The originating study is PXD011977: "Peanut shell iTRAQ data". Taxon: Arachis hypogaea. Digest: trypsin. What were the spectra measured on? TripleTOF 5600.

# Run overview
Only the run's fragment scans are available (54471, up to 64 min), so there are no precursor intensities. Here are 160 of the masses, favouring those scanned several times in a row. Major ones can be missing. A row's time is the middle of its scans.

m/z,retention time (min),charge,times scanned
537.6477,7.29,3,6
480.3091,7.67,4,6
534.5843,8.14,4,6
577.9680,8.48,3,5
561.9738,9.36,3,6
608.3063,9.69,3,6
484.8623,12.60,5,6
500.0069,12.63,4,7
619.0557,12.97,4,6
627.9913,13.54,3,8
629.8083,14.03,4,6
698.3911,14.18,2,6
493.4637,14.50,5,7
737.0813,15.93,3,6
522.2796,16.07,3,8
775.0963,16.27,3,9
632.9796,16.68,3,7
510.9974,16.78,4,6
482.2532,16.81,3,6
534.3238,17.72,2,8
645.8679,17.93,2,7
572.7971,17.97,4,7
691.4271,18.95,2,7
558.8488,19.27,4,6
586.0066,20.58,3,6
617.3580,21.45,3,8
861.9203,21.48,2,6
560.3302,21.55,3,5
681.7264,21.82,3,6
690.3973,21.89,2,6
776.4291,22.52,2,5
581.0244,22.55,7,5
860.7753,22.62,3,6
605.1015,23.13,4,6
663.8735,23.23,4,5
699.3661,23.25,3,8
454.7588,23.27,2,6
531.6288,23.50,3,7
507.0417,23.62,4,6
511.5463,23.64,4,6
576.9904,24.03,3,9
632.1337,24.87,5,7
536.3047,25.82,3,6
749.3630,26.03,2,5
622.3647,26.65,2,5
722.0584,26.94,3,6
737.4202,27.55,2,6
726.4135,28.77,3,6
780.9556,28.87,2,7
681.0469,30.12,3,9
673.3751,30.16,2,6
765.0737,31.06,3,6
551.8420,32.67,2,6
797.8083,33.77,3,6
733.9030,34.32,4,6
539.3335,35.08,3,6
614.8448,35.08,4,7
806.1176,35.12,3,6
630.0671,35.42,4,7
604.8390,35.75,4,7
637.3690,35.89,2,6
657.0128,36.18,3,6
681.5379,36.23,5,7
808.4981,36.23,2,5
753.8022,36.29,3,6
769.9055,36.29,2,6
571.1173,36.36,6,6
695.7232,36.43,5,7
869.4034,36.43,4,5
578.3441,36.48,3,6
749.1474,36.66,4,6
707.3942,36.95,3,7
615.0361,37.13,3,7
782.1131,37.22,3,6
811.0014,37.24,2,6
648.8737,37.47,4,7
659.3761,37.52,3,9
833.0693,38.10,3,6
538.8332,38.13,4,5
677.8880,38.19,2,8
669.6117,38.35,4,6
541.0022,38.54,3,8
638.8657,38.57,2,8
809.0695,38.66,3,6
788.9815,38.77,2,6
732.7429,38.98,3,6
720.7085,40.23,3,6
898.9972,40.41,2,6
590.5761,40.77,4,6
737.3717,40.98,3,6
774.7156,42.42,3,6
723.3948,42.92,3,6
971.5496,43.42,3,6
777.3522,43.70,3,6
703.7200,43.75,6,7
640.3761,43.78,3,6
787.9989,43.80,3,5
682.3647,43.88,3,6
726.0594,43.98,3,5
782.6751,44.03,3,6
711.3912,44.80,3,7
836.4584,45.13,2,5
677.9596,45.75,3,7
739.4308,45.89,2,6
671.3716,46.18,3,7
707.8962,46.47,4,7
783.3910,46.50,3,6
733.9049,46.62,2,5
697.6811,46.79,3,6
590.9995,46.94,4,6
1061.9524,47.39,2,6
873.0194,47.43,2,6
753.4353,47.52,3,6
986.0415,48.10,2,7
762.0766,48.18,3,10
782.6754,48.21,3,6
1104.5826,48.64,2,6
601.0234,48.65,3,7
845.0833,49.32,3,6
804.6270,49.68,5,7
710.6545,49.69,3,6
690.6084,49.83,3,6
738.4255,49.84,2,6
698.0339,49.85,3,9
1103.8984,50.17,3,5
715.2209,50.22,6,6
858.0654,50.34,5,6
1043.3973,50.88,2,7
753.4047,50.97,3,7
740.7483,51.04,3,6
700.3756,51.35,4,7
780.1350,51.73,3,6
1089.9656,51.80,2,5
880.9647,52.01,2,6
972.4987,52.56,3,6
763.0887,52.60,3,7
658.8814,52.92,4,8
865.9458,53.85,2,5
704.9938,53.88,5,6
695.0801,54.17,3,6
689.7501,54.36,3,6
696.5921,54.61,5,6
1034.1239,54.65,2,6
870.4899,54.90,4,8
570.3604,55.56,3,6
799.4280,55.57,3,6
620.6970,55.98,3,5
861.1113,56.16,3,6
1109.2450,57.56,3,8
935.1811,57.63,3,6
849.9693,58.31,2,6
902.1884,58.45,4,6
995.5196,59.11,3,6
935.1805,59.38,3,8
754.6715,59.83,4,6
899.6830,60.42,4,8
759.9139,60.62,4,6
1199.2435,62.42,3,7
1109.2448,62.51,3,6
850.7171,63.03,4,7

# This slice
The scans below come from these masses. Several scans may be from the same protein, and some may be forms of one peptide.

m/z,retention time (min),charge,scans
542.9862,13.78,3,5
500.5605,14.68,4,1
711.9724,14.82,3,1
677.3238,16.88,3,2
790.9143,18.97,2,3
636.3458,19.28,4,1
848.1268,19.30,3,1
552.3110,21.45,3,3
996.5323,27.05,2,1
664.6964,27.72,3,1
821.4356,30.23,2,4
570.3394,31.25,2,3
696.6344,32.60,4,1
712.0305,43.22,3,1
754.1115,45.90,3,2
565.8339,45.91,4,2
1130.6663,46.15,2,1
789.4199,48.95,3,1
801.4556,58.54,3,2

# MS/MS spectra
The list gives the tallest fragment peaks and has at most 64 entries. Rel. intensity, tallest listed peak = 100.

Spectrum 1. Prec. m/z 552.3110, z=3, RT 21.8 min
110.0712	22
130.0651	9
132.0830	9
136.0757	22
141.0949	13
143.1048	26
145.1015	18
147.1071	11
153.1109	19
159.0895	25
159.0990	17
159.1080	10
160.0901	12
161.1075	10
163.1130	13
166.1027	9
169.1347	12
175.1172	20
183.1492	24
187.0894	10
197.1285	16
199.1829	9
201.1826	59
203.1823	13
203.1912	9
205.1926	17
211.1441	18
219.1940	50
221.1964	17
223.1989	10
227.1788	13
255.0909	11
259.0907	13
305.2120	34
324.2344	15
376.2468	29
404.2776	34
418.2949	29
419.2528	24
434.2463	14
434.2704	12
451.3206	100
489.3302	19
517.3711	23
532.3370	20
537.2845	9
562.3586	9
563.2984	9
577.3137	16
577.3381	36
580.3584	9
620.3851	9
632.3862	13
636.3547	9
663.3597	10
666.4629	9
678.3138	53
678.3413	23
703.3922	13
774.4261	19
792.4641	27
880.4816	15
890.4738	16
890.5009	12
Rank 1: [+304.2054]-ASNPVIMVQAYR via the M+2 peak
Certainty: unlikely, 25%
Could also be: [+304.2054]-VLEEDWQK[+304.2054], unlikely, 25%; [+304.2054]-ASN[+0.9840]PVIMVQAYR via the M+1 peak, unlikely, 20%
Marked peaks (top candidate): [(136.0757, "immonium Y"), (175.1172, "y1+"), (305.2120, "intact tag"), (376.2468, "b1+"), (537.2845, "y4+"), (577.3137, "b3+"), (636.3547, "y5+"), (880.4816, "y7+")]

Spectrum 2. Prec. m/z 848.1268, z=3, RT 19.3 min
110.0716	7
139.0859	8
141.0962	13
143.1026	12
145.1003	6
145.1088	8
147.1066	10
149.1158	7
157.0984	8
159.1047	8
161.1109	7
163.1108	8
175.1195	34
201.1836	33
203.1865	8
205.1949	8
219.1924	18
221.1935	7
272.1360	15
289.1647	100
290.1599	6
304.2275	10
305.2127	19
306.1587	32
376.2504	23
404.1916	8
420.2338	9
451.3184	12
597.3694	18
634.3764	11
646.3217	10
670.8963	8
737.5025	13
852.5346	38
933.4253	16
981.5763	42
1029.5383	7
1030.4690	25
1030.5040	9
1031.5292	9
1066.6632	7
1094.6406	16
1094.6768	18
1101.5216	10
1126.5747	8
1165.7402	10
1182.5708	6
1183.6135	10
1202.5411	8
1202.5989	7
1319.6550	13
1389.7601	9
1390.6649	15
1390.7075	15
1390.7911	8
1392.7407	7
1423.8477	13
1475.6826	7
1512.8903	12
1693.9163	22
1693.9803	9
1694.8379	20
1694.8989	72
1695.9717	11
Rank 1: [+304.2054]-K[+304.2054]N[+0.9840]EIVFTAPTGEEIN[+0.9840]NR
Certainty: confident, 98%
Could also be: none
Marked peaks: [(175.1195, "y1+"), (272.1360, "y2-NH3+"), (289.1647, "y2+"), (305.2127, "intact tag"), (404.1916, "y3+"), (597.3694, "b5++"), (646.3217, "y5+"), (670.8963, "b6++"), (737.5025, "b1+"), (852.5346, "b2+"), (933.4253, "y8+"), (981.5763, "b3+"), (1030.4690, "y9+"), (1066.6632, "a4+"), (1094.6768, "b4+"), (1101.5216, "y10+"), (1202.5411, "y11+"), (1423.8477, "b7-H2O+"), (1512.8903, "b8+"), (1693.9803, "b10-NH3+")]

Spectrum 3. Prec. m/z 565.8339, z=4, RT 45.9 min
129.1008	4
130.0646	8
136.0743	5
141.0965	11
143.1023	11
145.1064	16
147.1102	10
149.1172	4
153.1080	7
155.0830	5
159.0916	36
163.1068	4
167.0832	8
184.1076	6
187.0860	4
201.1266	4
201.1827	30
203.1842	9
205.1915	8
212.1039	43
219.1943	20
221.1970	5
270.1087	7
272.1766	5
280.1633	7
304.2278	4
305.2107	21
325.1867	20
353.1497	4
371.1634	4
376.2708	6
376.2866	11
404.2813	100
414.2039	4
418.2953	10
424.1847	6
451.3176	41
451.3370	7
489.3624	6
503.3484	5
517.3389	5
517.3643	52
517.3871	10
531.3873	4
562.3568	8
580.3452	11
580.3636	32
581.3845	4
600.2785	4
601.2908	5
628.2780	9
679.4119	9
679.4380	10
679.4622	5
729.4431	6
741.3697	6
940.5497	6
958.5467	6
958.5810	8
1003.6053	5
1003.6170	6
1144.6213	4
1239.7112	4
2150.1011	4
Rank 1: [+304.2054]-VLPN[+0.9840]GTAWIPNLVEK[+304.2054]
Certainty: probable, 95%
Could also be: none
Marked peaks: [(159.0916, "immonium W"), (184.1076, "int. PN-CO"), (212.1039, "int. PN"), (270.1087, "int. PN[+0.9840]G"), (305.2107, "intact tag"), (325.1867, "int. IPN"), (376.2866, "a1+"), (404.2813, "b1+"), (451.3176, "y1+"), (489.3624, "a2+"), (517.3643, "b2+"), (562.3568, "y2-H2O+"), (580.3636, "y2+"), (679.4380, "y3+"), (729.4431, "b4+"), (940.5497, "b7-H2O+"), (958.5467, "b7+"), (1003.6053, "y6+"), (1144.6213, "b8+"), (1239.7112, "b9-H2O+")]

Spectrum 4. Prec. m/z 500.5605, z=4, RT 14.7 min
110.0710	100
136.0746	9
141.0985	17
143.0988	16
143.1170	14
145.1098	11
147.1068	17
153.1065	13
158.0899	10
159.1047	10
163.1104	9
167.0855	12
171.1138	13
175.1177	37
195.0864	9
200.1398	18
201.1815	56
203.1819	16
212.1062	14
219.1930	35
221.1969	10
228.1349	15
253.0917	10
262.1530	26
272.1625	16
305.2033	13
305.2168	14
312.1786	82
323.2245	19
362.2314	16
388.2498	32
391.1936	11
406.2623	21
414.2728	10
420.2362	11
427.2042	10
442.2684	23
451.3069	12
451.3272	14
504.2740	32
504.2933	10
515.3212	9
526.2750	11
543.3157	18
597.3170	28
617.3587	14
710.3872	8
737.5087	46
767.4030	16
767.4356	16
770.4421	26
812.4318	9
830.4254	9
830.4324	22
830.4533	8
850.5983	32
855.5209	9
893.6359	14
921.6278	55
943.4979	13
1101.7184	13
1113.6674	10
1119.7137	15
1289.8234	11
Rank 1: [+304.2054]-K[+304.2054]LAPTIGIAVDHR
Certainty: confident, 99%
Could also be: none
Marked peaks: [(110.0710, "immonium H"), (158.0899, "y1-NH3+"), (175.1177, "y1+"), (312.1786, "y2+"), (427.2042, "y3+"), (526.2750, "y4+"), (597.3170, "y5+"), (710.3872, "y6+"), (737.5087, "b1+"), (767.4030, "y7+"), (850.5983, "b2+"), (893.6359, "a3+"), (921.6278, "b3+"), (1101.7184, "b5-H2O+"), (1119.7137, "b5+"), (1289.8234, "b7+")]

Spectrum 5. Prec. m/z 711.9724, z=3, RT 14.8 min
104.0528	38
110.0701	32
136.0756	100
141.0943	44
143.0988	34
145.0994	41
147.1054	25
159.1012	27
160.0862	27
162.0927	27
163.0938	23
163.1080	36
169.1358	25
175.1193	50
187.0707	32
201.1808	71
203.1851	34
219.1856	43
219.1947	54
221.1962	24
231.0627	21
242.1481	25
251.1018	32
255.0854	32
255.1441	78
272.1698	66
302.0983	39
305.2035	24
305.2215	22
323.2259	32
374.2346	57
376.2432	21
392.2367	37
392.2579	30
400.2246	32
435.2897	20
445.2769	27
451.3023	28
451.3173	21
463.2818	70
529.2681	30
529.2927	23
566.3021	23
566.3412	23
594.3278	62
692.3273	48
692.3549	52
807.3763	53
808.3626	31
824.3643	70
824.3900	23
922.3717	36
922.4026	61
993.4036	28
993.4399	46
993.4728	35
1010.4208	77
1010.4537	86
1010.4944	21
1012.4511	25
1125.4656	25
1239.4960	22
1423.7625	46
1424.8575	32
Rank 1: [+304.2054]-SAMDDADMADDYEQPR
Certainty: confident, 99%
Could also be: none
Marked peaks: [(104.0528, "immonium M"), (136.0756, "immonium Y"), (175.1193, "y1+"), (255.1441, "y2-NH3+"), (272.1698, "y2+"), (302.0983, "int. DDA"), (400.2246, "y3+"), (435.2897, "a2+"), (445.2769, "b2-H2O+"), (463.2818, "b2+"), (529.2681, "y4+"), (594.3278, "b3+"), (692.3273, "y5+"), (807.3763, "y6+"), (824.3643, "b5+"), (922.4026, "y7+"), (993.4399, "y8+"), (1010.4537, "b7+"), (1239.4960, "y10+")]

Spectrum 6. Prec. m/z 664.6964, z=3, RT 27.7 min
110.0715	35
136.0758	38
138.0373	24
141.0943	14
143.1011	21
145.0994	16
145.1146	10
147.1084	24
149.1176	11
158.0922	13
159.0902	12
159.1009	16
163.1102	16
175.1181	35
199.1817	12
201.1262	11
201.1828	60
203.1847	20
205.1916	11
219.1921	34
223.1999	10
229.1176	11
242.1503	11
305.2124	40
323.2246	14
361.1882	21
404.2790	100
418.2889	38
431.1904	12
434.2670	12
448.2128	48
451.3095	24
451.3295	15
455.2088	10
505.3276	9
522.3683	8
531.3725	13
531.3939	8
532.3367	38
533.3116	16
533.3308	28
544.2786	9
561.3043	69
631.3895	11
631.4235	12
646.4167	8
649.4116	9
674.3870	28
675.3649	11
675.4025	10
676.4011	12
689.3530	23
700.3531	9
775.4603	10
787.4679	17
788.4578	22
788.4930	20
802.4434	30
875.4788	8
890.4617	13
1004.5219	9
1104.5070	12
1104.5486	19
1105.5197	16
Rank 1: [+304.2054]-VEIEDNSVLQISGER
Certainty: confident, 99%
Could also be: none
Marked peaks: [(158.0922, "y1-NH3+"), (175.1181, "y1+"), (305.2124, "intact tag"), (361.1882, "y3+"), (404.2790, "b1+"), (431.1904, "y4-NH3+"), (448.2128, "y4+"), (505.3276, "a2+"), (533.3308, "b2+"), (544.2786, "y5-NH3+"), (561.3043, "y5+"), (646.4167, "b3+"), (689.3530, "y6+"), (775.4603, "b4+"), (802.4434, "y7+"), (890.4617, "b5+"), (1004.5219, "b6+")]

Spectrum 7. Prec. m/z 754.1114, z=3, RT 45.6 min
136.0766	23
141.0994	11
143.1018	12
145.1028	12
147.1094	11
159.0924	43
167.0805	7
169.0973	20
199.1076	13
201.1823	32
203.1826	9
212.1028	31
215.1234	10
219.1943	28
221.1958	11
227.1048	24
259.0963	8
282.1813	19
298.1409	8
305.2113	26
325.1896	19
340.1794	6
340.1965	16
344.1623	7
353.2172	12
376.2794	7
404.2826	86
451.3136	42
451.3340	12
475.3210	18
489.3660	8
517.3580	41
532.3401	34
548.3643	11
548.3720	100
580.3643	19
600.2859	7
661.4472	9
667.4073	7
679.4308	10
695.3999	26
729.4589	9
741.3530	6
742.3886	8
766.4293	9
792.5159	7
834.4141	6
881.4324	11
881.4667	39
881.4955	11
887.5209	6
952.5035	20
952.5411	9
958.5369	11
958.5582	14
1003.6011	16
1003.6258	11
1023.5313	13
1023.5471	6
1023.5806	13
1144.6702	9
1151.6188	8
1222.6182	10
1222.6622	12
The same neutral mass as scan 3, in a different charge state and at about the same time. Shared peaks include that scan's b1+, b2+, b4+, b7+, y1+, y2+, y3+ and y6+.
Rank 1: [+304.2054]-VLPN[+0.9840]GTAWIPNLVEK[+304.2054]
Certainty: probable, 95%
Could also be: none
Marked peaks: [(159.0924, "immonium W"), (305.2113, "intact tag"), (325.1896, "int. IPN"), (376.2794, "a1+"), (404.2826, "b1+"), (451.3136, "y1+"), (489.3660, "a2+"), (517.3580, "b2+"), (580.3643, "y2+"), (679.4308, "y3+"), (729.4589, "b4+"), (766.4293, "y11++"), (792.5159, "y4+"), (887.5209, "b6+"), (958.5582, "b7+"), (1003.6011, "y6+")]

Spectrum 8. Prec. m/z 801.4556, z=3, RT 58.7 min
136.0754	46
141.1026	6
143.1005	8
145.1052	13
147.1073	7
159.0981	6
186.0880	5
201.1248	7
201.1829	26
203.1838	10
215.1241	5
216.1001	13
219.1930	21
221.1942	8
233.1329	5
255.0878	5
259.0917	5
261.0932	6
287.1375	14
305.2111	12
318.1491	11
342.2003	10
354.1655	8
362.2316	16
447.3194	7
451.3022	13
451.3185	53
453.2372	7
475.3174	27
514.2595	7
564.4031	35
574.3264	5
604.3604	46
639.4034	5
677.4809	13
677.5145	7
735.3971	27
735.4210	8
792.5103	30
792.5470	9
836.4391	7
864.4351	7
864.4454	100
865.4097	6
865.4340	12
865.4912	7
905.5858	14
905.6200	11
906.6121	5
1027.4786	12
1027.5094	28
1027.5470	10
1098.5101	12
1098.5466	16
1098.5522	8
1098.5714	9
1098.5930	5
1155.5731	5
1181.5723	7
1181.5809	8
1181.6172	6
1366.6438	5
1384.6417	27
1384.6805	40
Rank 1: [+304.2054]-GIEMEYATNALIDLIK[+304.2054]
Certainty: confident, 99%
Could also be: none
Marked peaks: [(136.0754, "immonium Y"), (186.0880, "int. NA"), (287.1375, "int. ATN"), (305.2111, "intact tag"), (342.2003, "int. LID"), (362.2316, "b1+"), (447.3194, "a2+"), (451.3185, "y1+"), (475.3174, "b2+"), (564.4031, "y2+"), (604.3604, "b3+"), (677.4809, "y3+"), (735.3971, "b4+"), (792.5103, "y4+"), (864.4454, "b5+"), (905.5858, "y5+"), (1027.5094, "b6+"), (1098.5466, "b7+"), (1181.5809, "b8-H2O+"), (1366.6438, "b10-H2O+"), (1384.6805, "b10+")]

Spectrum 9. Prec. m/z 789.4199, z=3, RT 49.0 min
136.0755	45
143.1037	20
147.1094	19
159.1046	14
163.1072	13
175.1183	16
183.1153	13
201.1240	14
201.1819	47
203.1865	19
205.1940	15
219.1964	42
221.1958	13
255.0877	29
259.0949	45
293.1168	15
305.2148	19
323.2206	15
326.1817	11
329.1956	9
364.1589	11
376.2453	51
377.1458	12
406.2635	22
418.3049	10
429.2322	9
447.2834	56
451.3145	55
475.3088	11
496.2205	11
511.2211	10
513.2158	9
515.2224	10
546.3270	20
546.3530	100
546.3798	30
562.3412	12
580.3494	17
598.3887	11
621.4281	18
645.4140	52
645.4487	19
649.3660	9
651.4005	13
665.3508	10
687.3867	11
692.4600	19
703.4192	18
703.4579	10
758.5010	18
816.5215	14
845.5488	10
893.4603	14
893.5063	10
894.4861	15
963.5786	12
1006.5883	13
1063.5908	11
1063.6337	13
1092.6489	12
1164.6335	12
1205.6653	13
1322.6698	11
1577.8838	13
Rank 1: [+304.2054]-ALGVDEDM[+15.9949]AHTSIRFGIGR via the M+1 peak
Certainty: unlikely, 25%
Could also be: none
Marked peaks: [(175.1183, "y1+"), (376.2453, "b1+"), (546.3530, "b3+"), (645.4140, "b4+"), (1006.5883, "y9+")]

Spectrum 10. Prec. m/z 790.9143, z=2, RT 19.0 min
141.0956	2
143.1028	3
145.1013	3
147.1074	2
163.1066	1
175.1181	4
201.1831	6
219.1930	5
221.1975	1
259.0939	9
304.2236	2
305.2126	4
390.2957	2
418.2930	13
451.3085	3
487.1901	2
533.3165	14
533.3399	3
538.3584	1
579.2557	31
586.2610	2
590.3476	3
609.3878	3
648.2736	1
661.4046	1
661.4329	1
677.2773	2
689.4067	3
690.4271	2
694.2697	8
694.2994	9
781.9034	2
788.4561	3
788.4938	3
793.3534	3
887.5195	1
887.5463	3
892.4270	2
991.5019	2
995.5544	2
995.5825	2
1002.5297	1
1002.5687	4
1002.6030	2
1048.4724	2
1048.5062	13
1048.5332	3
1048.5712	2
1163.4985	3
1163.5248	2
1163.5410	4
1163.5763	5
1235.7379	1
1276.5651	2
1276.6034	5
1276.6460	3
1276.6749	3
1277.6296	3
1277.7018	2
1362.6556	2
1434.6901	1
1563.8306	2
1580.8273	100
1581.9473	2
Rank 1: [+304.2054]-IDGVVVN[+0.9840]GSMER
Certainty: confident, 99%
Could also be: none
Marked peaks: [(175.1181, "y1+"), (305.2126, "intact tag"), (390.2957, "a1+"), (418.2930, "b1+"), (533.3165, "b2+"), (579.2557, "y5+"), (590.3476, "b3+"), (689.4067, "b4+"), (694.2697, "y6+"), (781.9034, "p-H2O++"), (788.4938, "b5+"), (793.3534, "y7+"), (887.5463, "b6+"), (892.4270, "y8+"), (991.5019, "y9+"), (1002.5687, "b7+"), (1048.5062, "y10+"), (1163.5410, "y11+"), (1580.8273, "p+")]

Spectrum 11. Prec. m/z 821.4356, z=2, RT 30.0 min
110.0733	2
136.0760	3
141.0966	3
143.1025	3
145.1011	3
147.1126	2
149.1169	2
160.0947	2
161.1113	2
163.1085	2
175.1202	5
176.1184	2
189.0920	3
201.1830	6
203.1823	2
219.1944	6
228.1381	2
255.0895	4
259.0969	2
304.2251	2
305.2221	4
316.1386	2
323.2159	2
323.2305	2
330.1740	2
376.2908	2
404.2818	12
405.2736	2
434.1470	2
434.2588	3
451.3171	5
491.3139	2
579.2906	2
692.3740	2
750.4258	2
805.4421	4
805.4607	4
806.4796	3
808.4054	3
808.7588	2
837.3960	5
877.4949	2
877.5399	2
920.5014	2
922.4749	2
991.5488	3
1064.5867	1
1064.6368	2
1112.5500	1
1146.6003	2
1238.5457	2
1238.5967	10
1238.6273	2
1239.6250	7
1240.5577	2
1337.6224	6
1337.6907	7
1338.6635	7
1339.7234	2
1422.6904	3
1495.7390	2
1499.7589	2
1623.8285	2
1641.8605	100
Rank 1: [+304.2054]-VSC[+57.0215]ADILTMATR
Certainty: confident, 99%
Could also be: none
Marked peaks: [(175.1202, "y1+"), (330.1740, "y3-NH3+"), (376.2908, "a1+"), (404.2818, "b1+"), (491.3139, "b2+"), (579.2906, "y5+"), (692.3740, "y6+"), (805.4607, "y7+"), (837.3960, "b5+"), (920.5014, "y8+"), (1146.6003, "b8-H2O+"), (1238.5967, "y11+"), (1641.8605, "p+")]

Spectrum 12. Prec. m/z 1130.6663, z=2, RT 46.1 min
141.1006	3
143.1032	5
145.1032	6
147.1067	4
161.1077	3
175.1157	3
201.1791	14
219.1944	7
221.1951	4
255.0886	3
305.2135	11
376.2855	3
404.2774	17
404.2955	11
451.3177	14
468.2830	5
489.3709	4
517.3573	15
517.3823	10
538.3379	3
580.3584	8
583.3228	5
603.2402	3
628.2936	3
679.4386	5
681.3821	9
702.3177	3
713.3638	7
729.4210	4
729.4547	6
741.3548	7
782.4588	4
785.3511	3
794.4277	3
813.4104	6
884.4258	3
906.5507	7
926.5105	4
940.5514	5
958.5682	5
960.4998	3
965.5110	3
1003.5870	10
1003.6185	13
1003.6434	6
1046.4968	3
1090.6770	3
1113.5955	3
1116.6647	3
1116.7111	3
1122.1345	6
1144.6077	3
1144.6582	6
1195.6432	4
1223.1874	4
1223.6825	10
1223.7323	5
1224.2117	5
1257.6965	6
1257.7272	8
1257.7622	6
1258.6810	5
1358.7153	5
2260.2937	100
Same neutral mass as scan 7, in a different charge state. Recurring here: scan 7's b1+, b2+, b4+, b7+, y1+, y2+, y3+ and y6+.
Rank 1: [+304.2054]-VLPN[+0.9840]GTAWIPNLVEK[+304.2054]
Certainty: probable, 95%
Could also be: none
Marked peaks: [(305.2135, "intact tag"), (376.2855, "a1+"), (404.2774, "b1+"), (451.3177, "y1+"), (489.3709, "a2+"), (517.3573, "b2+"), (580.3584, "y2+"), (679.4386, "y3+"), (729.4210, "y10-NH3++"), (729.4547, "b4+"), (906.5507, "y5+"), (940.5514, "b7-H2O+"), (958.5682, "b7+"), (1003.6185, "y6+"), (1116.7111, "y7+"), (1122.1345, "p-NH3++"), (1144.6077, "b8+"), (1257.7272, "b9+")]

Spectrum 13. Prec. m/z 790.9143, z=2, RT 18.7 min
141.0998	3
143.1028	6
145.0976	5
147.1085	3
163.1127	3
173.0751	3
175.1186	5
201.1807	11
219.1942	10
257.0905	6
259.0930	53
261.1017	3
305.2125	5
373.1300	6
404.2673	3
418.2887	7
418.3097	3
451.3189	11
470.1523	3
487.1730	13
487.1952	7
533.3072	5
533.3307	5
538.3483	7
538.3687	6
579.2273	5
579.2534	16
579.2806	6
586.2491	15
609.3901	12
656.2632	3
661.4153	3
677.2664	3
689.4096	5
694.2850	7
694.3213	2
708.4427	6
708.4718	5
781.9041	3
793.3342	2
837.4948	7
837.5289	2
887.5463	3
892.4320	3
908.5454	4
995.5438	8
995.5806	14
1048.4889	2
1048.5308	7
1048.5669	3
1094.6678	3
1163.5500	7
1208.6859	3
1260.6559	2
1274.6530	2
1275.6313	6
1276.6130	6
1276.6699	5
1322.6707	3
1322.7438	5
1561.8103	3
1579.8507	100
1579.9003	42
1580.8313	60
The same precursor as scan 10 and at about the same time. The peaks in common include that scan's b4+, b6+, y1+, y5+, y6+, y8+, y10+ and y11+.
Rank 1: [+304.2054]-IDGVVVN[+0.9840]GSMER
Certainty: possible, 50%
Could also be: none
Marked peaks: [(175.1186, "y1+"), (305.2125, "intact tag"), (418.2887, "b1+"), (533.3307, "b2+"), (579.2534, "y5+"), (661.4153, "a4+"), (677.2664, "y6-NH3+"), (689.4096, "b4+"), (694.2850, "y6+"), (781.9041, "p-H2O++"), (887.5463, "b6+"), (892.4320, "y8+"), (1048.4889, "y10+"), (1163.5500, "y11+"), (1260.6559, "b10-NH3+"), (1580.8313, "p+")]

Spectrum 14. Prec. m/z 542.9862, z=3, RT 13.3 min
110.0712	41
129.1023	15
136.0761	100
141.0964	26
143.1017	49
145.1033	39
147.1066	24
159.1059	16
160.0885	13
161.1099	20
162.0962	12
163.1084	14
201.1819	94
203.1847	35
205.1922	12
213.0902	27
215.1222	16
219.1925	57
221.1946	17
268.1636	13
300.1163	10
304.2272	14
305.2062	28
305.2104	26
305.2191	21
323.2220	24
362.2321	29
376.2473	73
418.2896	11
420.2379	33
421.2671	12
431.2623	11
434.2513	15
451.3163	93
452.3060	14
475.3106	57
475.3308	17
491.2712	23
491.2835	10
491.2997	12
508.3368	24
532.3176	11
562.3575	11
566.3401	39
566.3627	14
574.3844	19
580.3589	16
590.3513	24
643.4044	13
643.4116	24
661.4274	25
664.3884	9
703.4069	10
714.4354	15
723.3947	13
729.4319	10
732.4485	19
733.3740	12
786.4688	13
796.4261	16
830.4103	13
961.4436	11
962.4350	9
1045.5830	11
Rank 1: [+304.2054]-AVVSAVSEEK[+304.2054]
Certainty: probable, 95%
Could also be: none
Marked peaks: [(305.2104, "intact tag"), (376.2473, "b1+"), (451.3163, "y1+"), (475.3106, "b2+"), (562.3575, "y2-H2O+"), (574.3844, "b3+"), (580.3589, "y2+"), (643.4116, "b4-H2O+"), (661.4274, "b4+"), (714.4354, "b5-H2O+"), (732.4485, "b5+"), (796.4261, "y4+")]

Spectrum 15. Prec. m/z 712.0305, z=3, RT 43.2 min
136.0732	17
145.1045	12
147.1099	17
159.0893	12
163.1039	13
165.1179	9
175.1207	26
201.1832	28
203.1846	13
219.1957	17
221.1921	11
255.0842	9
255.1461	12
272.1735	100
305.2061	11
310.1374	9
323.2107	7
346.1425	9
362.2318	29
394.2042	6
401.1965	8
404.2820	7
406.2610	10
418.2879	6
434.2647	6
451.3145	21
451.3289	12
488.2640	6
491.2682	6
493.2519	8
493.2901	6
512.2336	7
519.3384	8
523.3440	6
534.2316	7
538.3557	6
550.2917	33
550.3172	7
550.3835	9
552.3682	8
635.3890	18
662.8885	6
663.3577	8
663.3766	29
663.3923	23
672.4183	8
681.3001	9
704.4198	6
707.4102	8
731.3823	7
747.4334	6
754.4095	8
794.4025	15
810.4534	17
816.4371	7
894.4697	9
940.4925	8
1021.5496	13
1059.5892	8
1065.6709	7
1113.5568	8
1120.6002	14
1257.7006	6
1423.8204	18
Rank 1: [+304.2054]-GMGLFTSDQVLFM[+15.9949]DPR
Certainty: confident, 99%
Could also be: none
Marked peaks: [(175.1207, "y1+"), (255.1461, "y2-NH3+"), (272.1735, "y2+"), (362.2318, "b1+"), (534.2316, "y4+"), (550.2917, "b3+"), (663.3766, "b4+"), (681.3001, "y5+"), (810.4534, "b5+"), (1113.5568, "b8+")]

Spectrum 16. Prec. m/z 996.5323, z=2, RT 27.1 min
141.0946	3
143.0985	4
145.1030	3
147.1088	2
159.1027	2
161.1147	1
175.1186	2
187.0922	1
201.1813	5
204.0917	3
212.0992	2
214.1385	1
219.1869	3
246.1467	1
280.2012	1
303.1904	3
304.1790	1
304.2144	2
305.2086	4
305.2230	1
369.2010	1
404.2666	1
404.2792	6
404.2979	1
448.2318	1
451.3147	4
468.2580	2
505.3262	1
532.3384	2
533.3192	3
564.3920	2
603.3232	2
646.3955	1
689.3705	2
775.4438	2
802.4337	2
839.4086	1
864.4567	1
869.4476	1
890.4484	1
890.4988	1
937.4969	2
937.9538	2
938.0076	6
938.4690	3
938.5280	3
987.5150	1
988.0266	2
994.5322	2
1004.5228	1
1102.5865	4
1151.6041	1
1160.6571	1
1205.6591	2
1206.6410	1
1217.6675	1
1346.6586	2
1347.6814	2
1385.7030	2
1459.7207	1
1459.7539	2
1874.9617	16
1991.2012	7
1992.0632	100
Same neutral mass as scan 6, in a different charge state. Recurring here: that scan's b1+, b2+, b4+, b6+, y1+ and y7+.
Rank 1: [+304.2054]-VEIEDNSVLQISGER
Certainty: probable, 90%
Could also be: none
Marked peaks: [(175.1186, "y1+"), (404.2792, "b1+"), (505.3262, "a2+"), (533.3192, "b2+"), (646.3955, "b3+"), (689.3705, "y6+"), (775.4438, "b4+"), (802.4337, "y7+"), (987.5150, "p-H2O++"), (988.0266, "p-NH3++"), (1004.5228, "b6+"), (1102.5865, "y10+"), (1346.6586, "y12+"), (1459.7539, "y13+"), (1992.0632, "p+")]

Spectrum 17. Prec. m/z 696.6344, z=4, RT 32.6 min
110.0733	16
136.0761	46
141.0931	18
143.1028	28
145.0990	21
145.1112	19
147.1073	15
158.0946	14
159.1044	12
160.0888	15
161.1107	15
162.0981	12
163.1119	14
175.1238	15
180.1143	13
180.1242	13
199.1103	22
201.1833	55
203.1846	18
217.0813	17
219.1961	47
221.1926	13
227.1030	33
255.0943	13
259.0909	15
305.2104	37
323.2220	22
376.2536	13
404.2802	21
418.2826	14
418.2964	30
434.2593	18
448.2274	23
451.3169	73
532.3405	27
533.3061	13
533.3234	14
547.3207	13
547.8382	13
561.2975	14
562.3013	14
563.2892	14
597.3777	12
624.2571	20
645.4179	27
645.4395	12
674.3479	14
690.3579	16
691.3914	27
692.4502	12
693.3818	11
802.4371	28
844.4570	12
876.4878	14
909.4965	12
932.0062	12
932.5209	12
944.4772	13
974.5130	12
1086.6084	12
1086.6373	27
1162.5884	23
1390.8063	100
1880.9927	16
Rank 1: [+304.2054]-EEVK[+304.2054]VEIEDNSVLQISGER via the M+2 peak
Certainty: possible, 60%
Could also be: [+304.2054]-EEVK[+304.2054]VEIEDN[+0.9840]SVLQISGER via the M+1 peak, unlikely, 5%
The extra dalton could be deamidation or an isotope peak.
Marked peaks (top candidate): [(158.0946, "y1-NH3+"), (305.2104, "intact tag"), (434.2593, "b1+"), (547.8382, "b4++"), (561.2975, "y5+"), (562.3013, "y5+ 13C"), (563.2892, "b2+"), (597.3777, "b5++"), (802.4371, "y7+"), (932.0062, "b11-H2O++"), (1880.9927, "b11+")]

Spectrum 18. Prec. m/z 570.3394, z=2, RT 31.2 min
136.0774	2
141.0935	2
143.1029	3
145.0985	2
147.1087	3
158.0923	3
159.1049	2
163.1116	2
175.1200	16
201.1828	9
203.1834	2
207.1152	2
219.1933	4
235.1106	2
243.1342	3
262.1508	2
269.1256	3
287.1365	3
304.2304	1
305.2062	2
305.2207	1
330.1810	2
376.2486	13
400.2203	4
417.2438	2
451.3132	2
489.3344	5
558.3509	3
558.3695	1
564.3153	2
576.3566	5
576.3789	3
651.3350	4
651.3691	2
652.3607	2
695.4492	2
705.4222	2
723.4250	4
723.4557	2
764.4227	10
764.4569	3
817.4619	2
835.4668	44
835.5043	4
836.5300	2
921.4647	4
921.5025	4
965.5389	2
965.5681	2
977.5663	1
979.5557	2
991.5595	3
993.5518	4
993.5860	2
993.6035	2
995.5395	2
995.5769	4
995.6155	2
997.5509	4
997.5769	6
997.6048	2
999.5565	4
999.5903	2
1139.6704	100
Rank 1: [+304.2054]-ALSFLER
Certainty: confident, 99%
Could also be: none
Marked peaks: [(158.0923, "y1-NH3+"), (175.1200, "y1+"), (287.1365, "y2-NH3+"), (376.2486, "b1+"), (400.2203, "y3-NH3+"), (417.2438, "y3+"), (489.3344, "b2+"), (558.3509, "b3-H2O+"), (564.3153, "y4+"), (576.3566, "b3+"), (651.3350, "y5+"), (705.4222, "b4-H2O+"), (723.4250, "b4+"), (764.4227, "y6+"), (836.5300, "b5+"), (965.5681, "b6+"), (1139.6704, "p+")]

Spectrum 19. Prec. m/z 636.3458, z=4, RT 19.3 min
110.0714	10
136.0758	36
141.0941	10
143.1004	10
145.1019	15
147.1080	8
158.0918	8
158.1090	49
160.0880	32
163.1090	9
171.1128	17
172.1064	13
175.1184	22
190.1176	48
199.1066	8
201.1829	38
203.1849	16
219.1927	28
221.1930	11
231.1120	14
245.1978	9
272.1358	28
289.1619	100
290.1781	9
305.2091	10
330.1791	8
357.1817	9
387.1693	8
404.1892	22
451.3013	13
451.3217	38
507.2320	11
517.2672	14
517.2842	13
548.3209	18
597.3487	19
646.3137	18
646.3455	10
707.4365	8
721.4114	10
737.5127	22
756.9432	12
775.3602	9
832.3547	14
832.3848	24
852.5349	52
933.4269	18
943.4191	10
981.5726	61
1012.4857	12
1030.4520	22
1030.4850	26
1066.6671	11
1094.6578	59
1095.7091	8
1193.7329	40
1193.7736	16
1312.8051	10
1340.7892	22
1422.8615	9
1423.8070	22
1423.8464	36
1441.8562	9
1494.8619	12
Same neutral mass as scan 2, at another charge and at about the same time. Shared peaks include that scan's b3+, b4+, y1+, y2+, y3+, y5+, y8+ and y9+.
Rank 1: [+304.2054]-K[+304.2054]N[+0.9840]EIVFTAPTGEEIN[+0.9840]NR
Certainty: confident, 98%
Could also be: none
Marked peaks: [(158.0918, "y1-NH3+"), (171.1128, "int. PT-CO"), (175.1184, "y1+"), (199.1066, "int. PT"), (272.1358, "y2-NH3+"), (289.1619, "y2+"), (387.1693, "y3-NH3+"), (404.1892, "y3+"), (507.2320, "y9-NH3++"), (517.2672, "y4+"), (646.3137, "y5+"), (737.5127, "b1+"), (756.9432, "b8++"), (775.3602, "y6+"), (832.3848, "y7+"), (852.5349, "b2+"), (933.4269, "y8+"), (981.5726, "b3+"), (1012.4857, "y9-H2O+"), (1030.4850, "y9+"), (1066.6671, "a4+"), (1094.6578, "b4+"), (1193.7329, "b5+"), (1312.8051, "a6+"), (1340.7892, "b6+"), (1423.8464, "b7-H2O+"), (1441.8562, "b7+"), (1494.8619, "b8-H2O+")]

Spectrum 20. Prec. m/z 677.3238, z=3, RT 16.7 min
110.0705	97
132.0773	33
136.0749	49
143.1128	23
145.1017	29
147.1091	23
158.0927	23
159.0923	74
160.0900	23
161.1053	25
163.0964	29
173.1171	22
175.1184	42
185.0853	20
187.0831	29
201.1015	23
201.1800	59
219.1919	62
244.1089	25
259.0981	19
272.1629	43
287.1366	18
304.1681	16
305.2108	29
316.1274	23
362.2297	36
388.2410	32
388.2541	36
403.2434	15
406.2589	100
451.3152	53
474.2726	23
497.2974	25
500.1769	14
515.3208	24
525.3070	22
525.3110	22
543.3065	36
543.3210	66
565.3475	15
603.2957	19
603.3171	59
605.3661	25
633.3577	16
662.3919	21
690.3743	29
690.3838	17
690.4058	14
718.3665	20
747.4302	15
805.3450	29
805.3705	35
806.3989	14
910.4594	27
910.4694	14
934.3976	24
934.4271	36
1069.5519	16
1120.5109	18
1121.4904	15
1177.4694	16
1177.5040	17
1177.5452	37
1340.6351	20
Rank 1: [+304.2054]-THFYGWESDEAVER
Certainty: confident, 99%
Could also be: none
Marked peaks: [(110.0705, "immonium H"), (136.0749, "immonium Y"), (158.0927, "y1-NH3+"), (159.0923, "immonium W"), (175.1184, "y1+"), (244.1089, "int. GW"), (272.1629, "b2++"), (287.1366, "y2-NH3+"), (305.2108, "intact tag"), (316.1274, "int. WE"), (406.2589, "b1+"), (474.2726, "y4+"), (515.3208, "a2+"), (525.3070, "b2-H2O+"), (543.3210, "b2+"), (603.3171, "y5+"), (662.3919, "a3+"), (690.3838, "b3+"), (805.3705, "y7+"), (910.4694, "b5+"), (934.3976, "y8+"), (1120.5109, "y9+"), (1177.5040, "y10+")]

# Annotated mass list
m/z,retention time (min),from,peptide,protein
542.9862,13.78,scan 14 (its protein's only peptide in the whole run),[+304.2054]-AVVSAVSEEK[+304.2054],HMA domain-containing protein (A0A445BAH9) (rests on one peptide)
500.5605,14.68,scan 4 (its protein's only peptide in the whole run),[+304.2054]-K[+304.2054]LAPTIGIAVDHR,60S ribosomal protein L13 (A0A445B795) (rests on one peptide)
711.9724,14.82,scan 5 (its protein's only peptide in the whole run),[+304.2054]-SAMDDADMADDYEQPR,SKI-interacting protein SKIP SNW domain-containing protein (A0A444YZQ5) (rests on one peptide)
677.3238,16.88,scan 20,[+304.2054]-THFYGWESDEAVER,Aminotransferase class V domain-containing protein (A0A444ZAT5)
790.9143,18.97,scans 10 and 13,[+304.2054]-IDGVVVN[+0.9840]GSMER,Aminotransferase class V domain-containing protein (A0A444ZAT5)
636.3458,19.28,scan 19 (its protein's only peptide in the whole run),[+304.2054]-K[+304.2054]N[+0.9840]EIVFTAPTGEEIN[+0.9840]NR,MBD domain-containing protein (A0A445AW10) (rests on one peptide)
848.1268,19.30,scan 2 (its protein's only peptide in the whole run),[+304.2054]-K[+304.2054]N[+0.9840]EIVFTAPTGEEIN[+0.9840]NR,MBD domain-containing protein (A0A445AW10) (rests on one peptide)
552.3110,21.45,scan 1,[+304.2054]-ASNPVIMVQAYR via the M+2 peak (only a guess),"4-hydroxy-3-methylbut-2-en-1-yl diphosphate synthase (ferredoxin), chloroplastic (A0A444Y7V9), if the peptide is right"
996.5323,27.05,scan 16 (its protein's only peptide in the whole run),[+304.2054]-VEIEDNSVLQISGER,SHSP domain-containing protein (A0A444ZWK8) (rests on one peptide)
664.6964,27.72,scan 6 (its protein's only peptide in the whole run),[+304.2054]-VEIEDNSVLQISGER,SHSP domain-containing protein (A0A444ZWK8) (rests on one peptide)
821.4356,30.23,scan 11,[+304.2054]-VSC[+57.0215]ADILTMATR,Peroxidase (A0A444ZAI4)
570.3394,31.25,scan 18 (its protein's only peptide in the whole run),[+304.2054]-ALSFLER,Uridine 5'-monophosphate synthase (A0A445DDJ7) (rests on one peptide)
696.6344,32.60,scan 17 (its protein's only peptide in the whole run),[+304.2054]-EEVK[+304.2054]VEIEDNSVLQISGER via the M+2 peak (uncertain),"SHSP domain-containing protein (A0A444ZWK8), if the peptide is right (rests on one peptide)"
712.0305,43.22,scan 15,[+304.2054]-GMGLFTSDQVLFM[+15.9949]DPR,Peroxidase (A0A444ZAI4)
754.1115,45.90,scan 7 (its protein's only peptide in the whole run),[+304.2054]-VLPN[+0.9840]GTAWIPNLVEK[+304.2054],AIG1-type G domain-containing protein (A0A445CUB1) (rests on one peptide)
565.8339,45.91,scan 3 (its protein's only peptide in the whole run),[+304.2054]-VLPN[+0.9840]GTAWIPNLVEK[+304.2054],AIG1-type G domain-containing protein (A0A445CUB1) (rests on one peptide)
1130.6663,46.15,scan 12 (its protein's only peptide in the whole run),[+304.2054]-VLPN[+0.9840]GTAWIPNLVEK[+304.2054],AIG1-type G domain-containing protein (A0A445CUB1) (rests on one peptide)
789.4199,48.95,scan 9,[+304.2054]-ALGVDEDM[+15.9949]AHTSIRFGIGR via the M+1 peak (only a guess),"Aminotransferase class V domain-containing protein (A0A444ZAT5), if the peptide is right"
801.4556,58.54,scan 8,[+304.2054]-GIEMEYATNALIDLIK[+304.2054],"4-hydroxy-3-methylbut-2-en-1-yl diphosphate synthase (ferredoxin), chloroplastic (A0A444Y7V9)"

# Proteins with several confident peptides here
- Scans 10 and 20: 2 peptides of Aminotransferase class V domain-containing protein (Ahy_B05g079754, A0A444ZAT5). These scans cover residues 92-105 and 223-234 of its 343 residues. Scans 9 and 13 may belong here too.
- Scans 11 and 15: 2 peptides of Peroxidase (Ahy_B05g079661, A0A444ZAI4). These scans cover residues 121-132 and 265-280 of its 326 residues.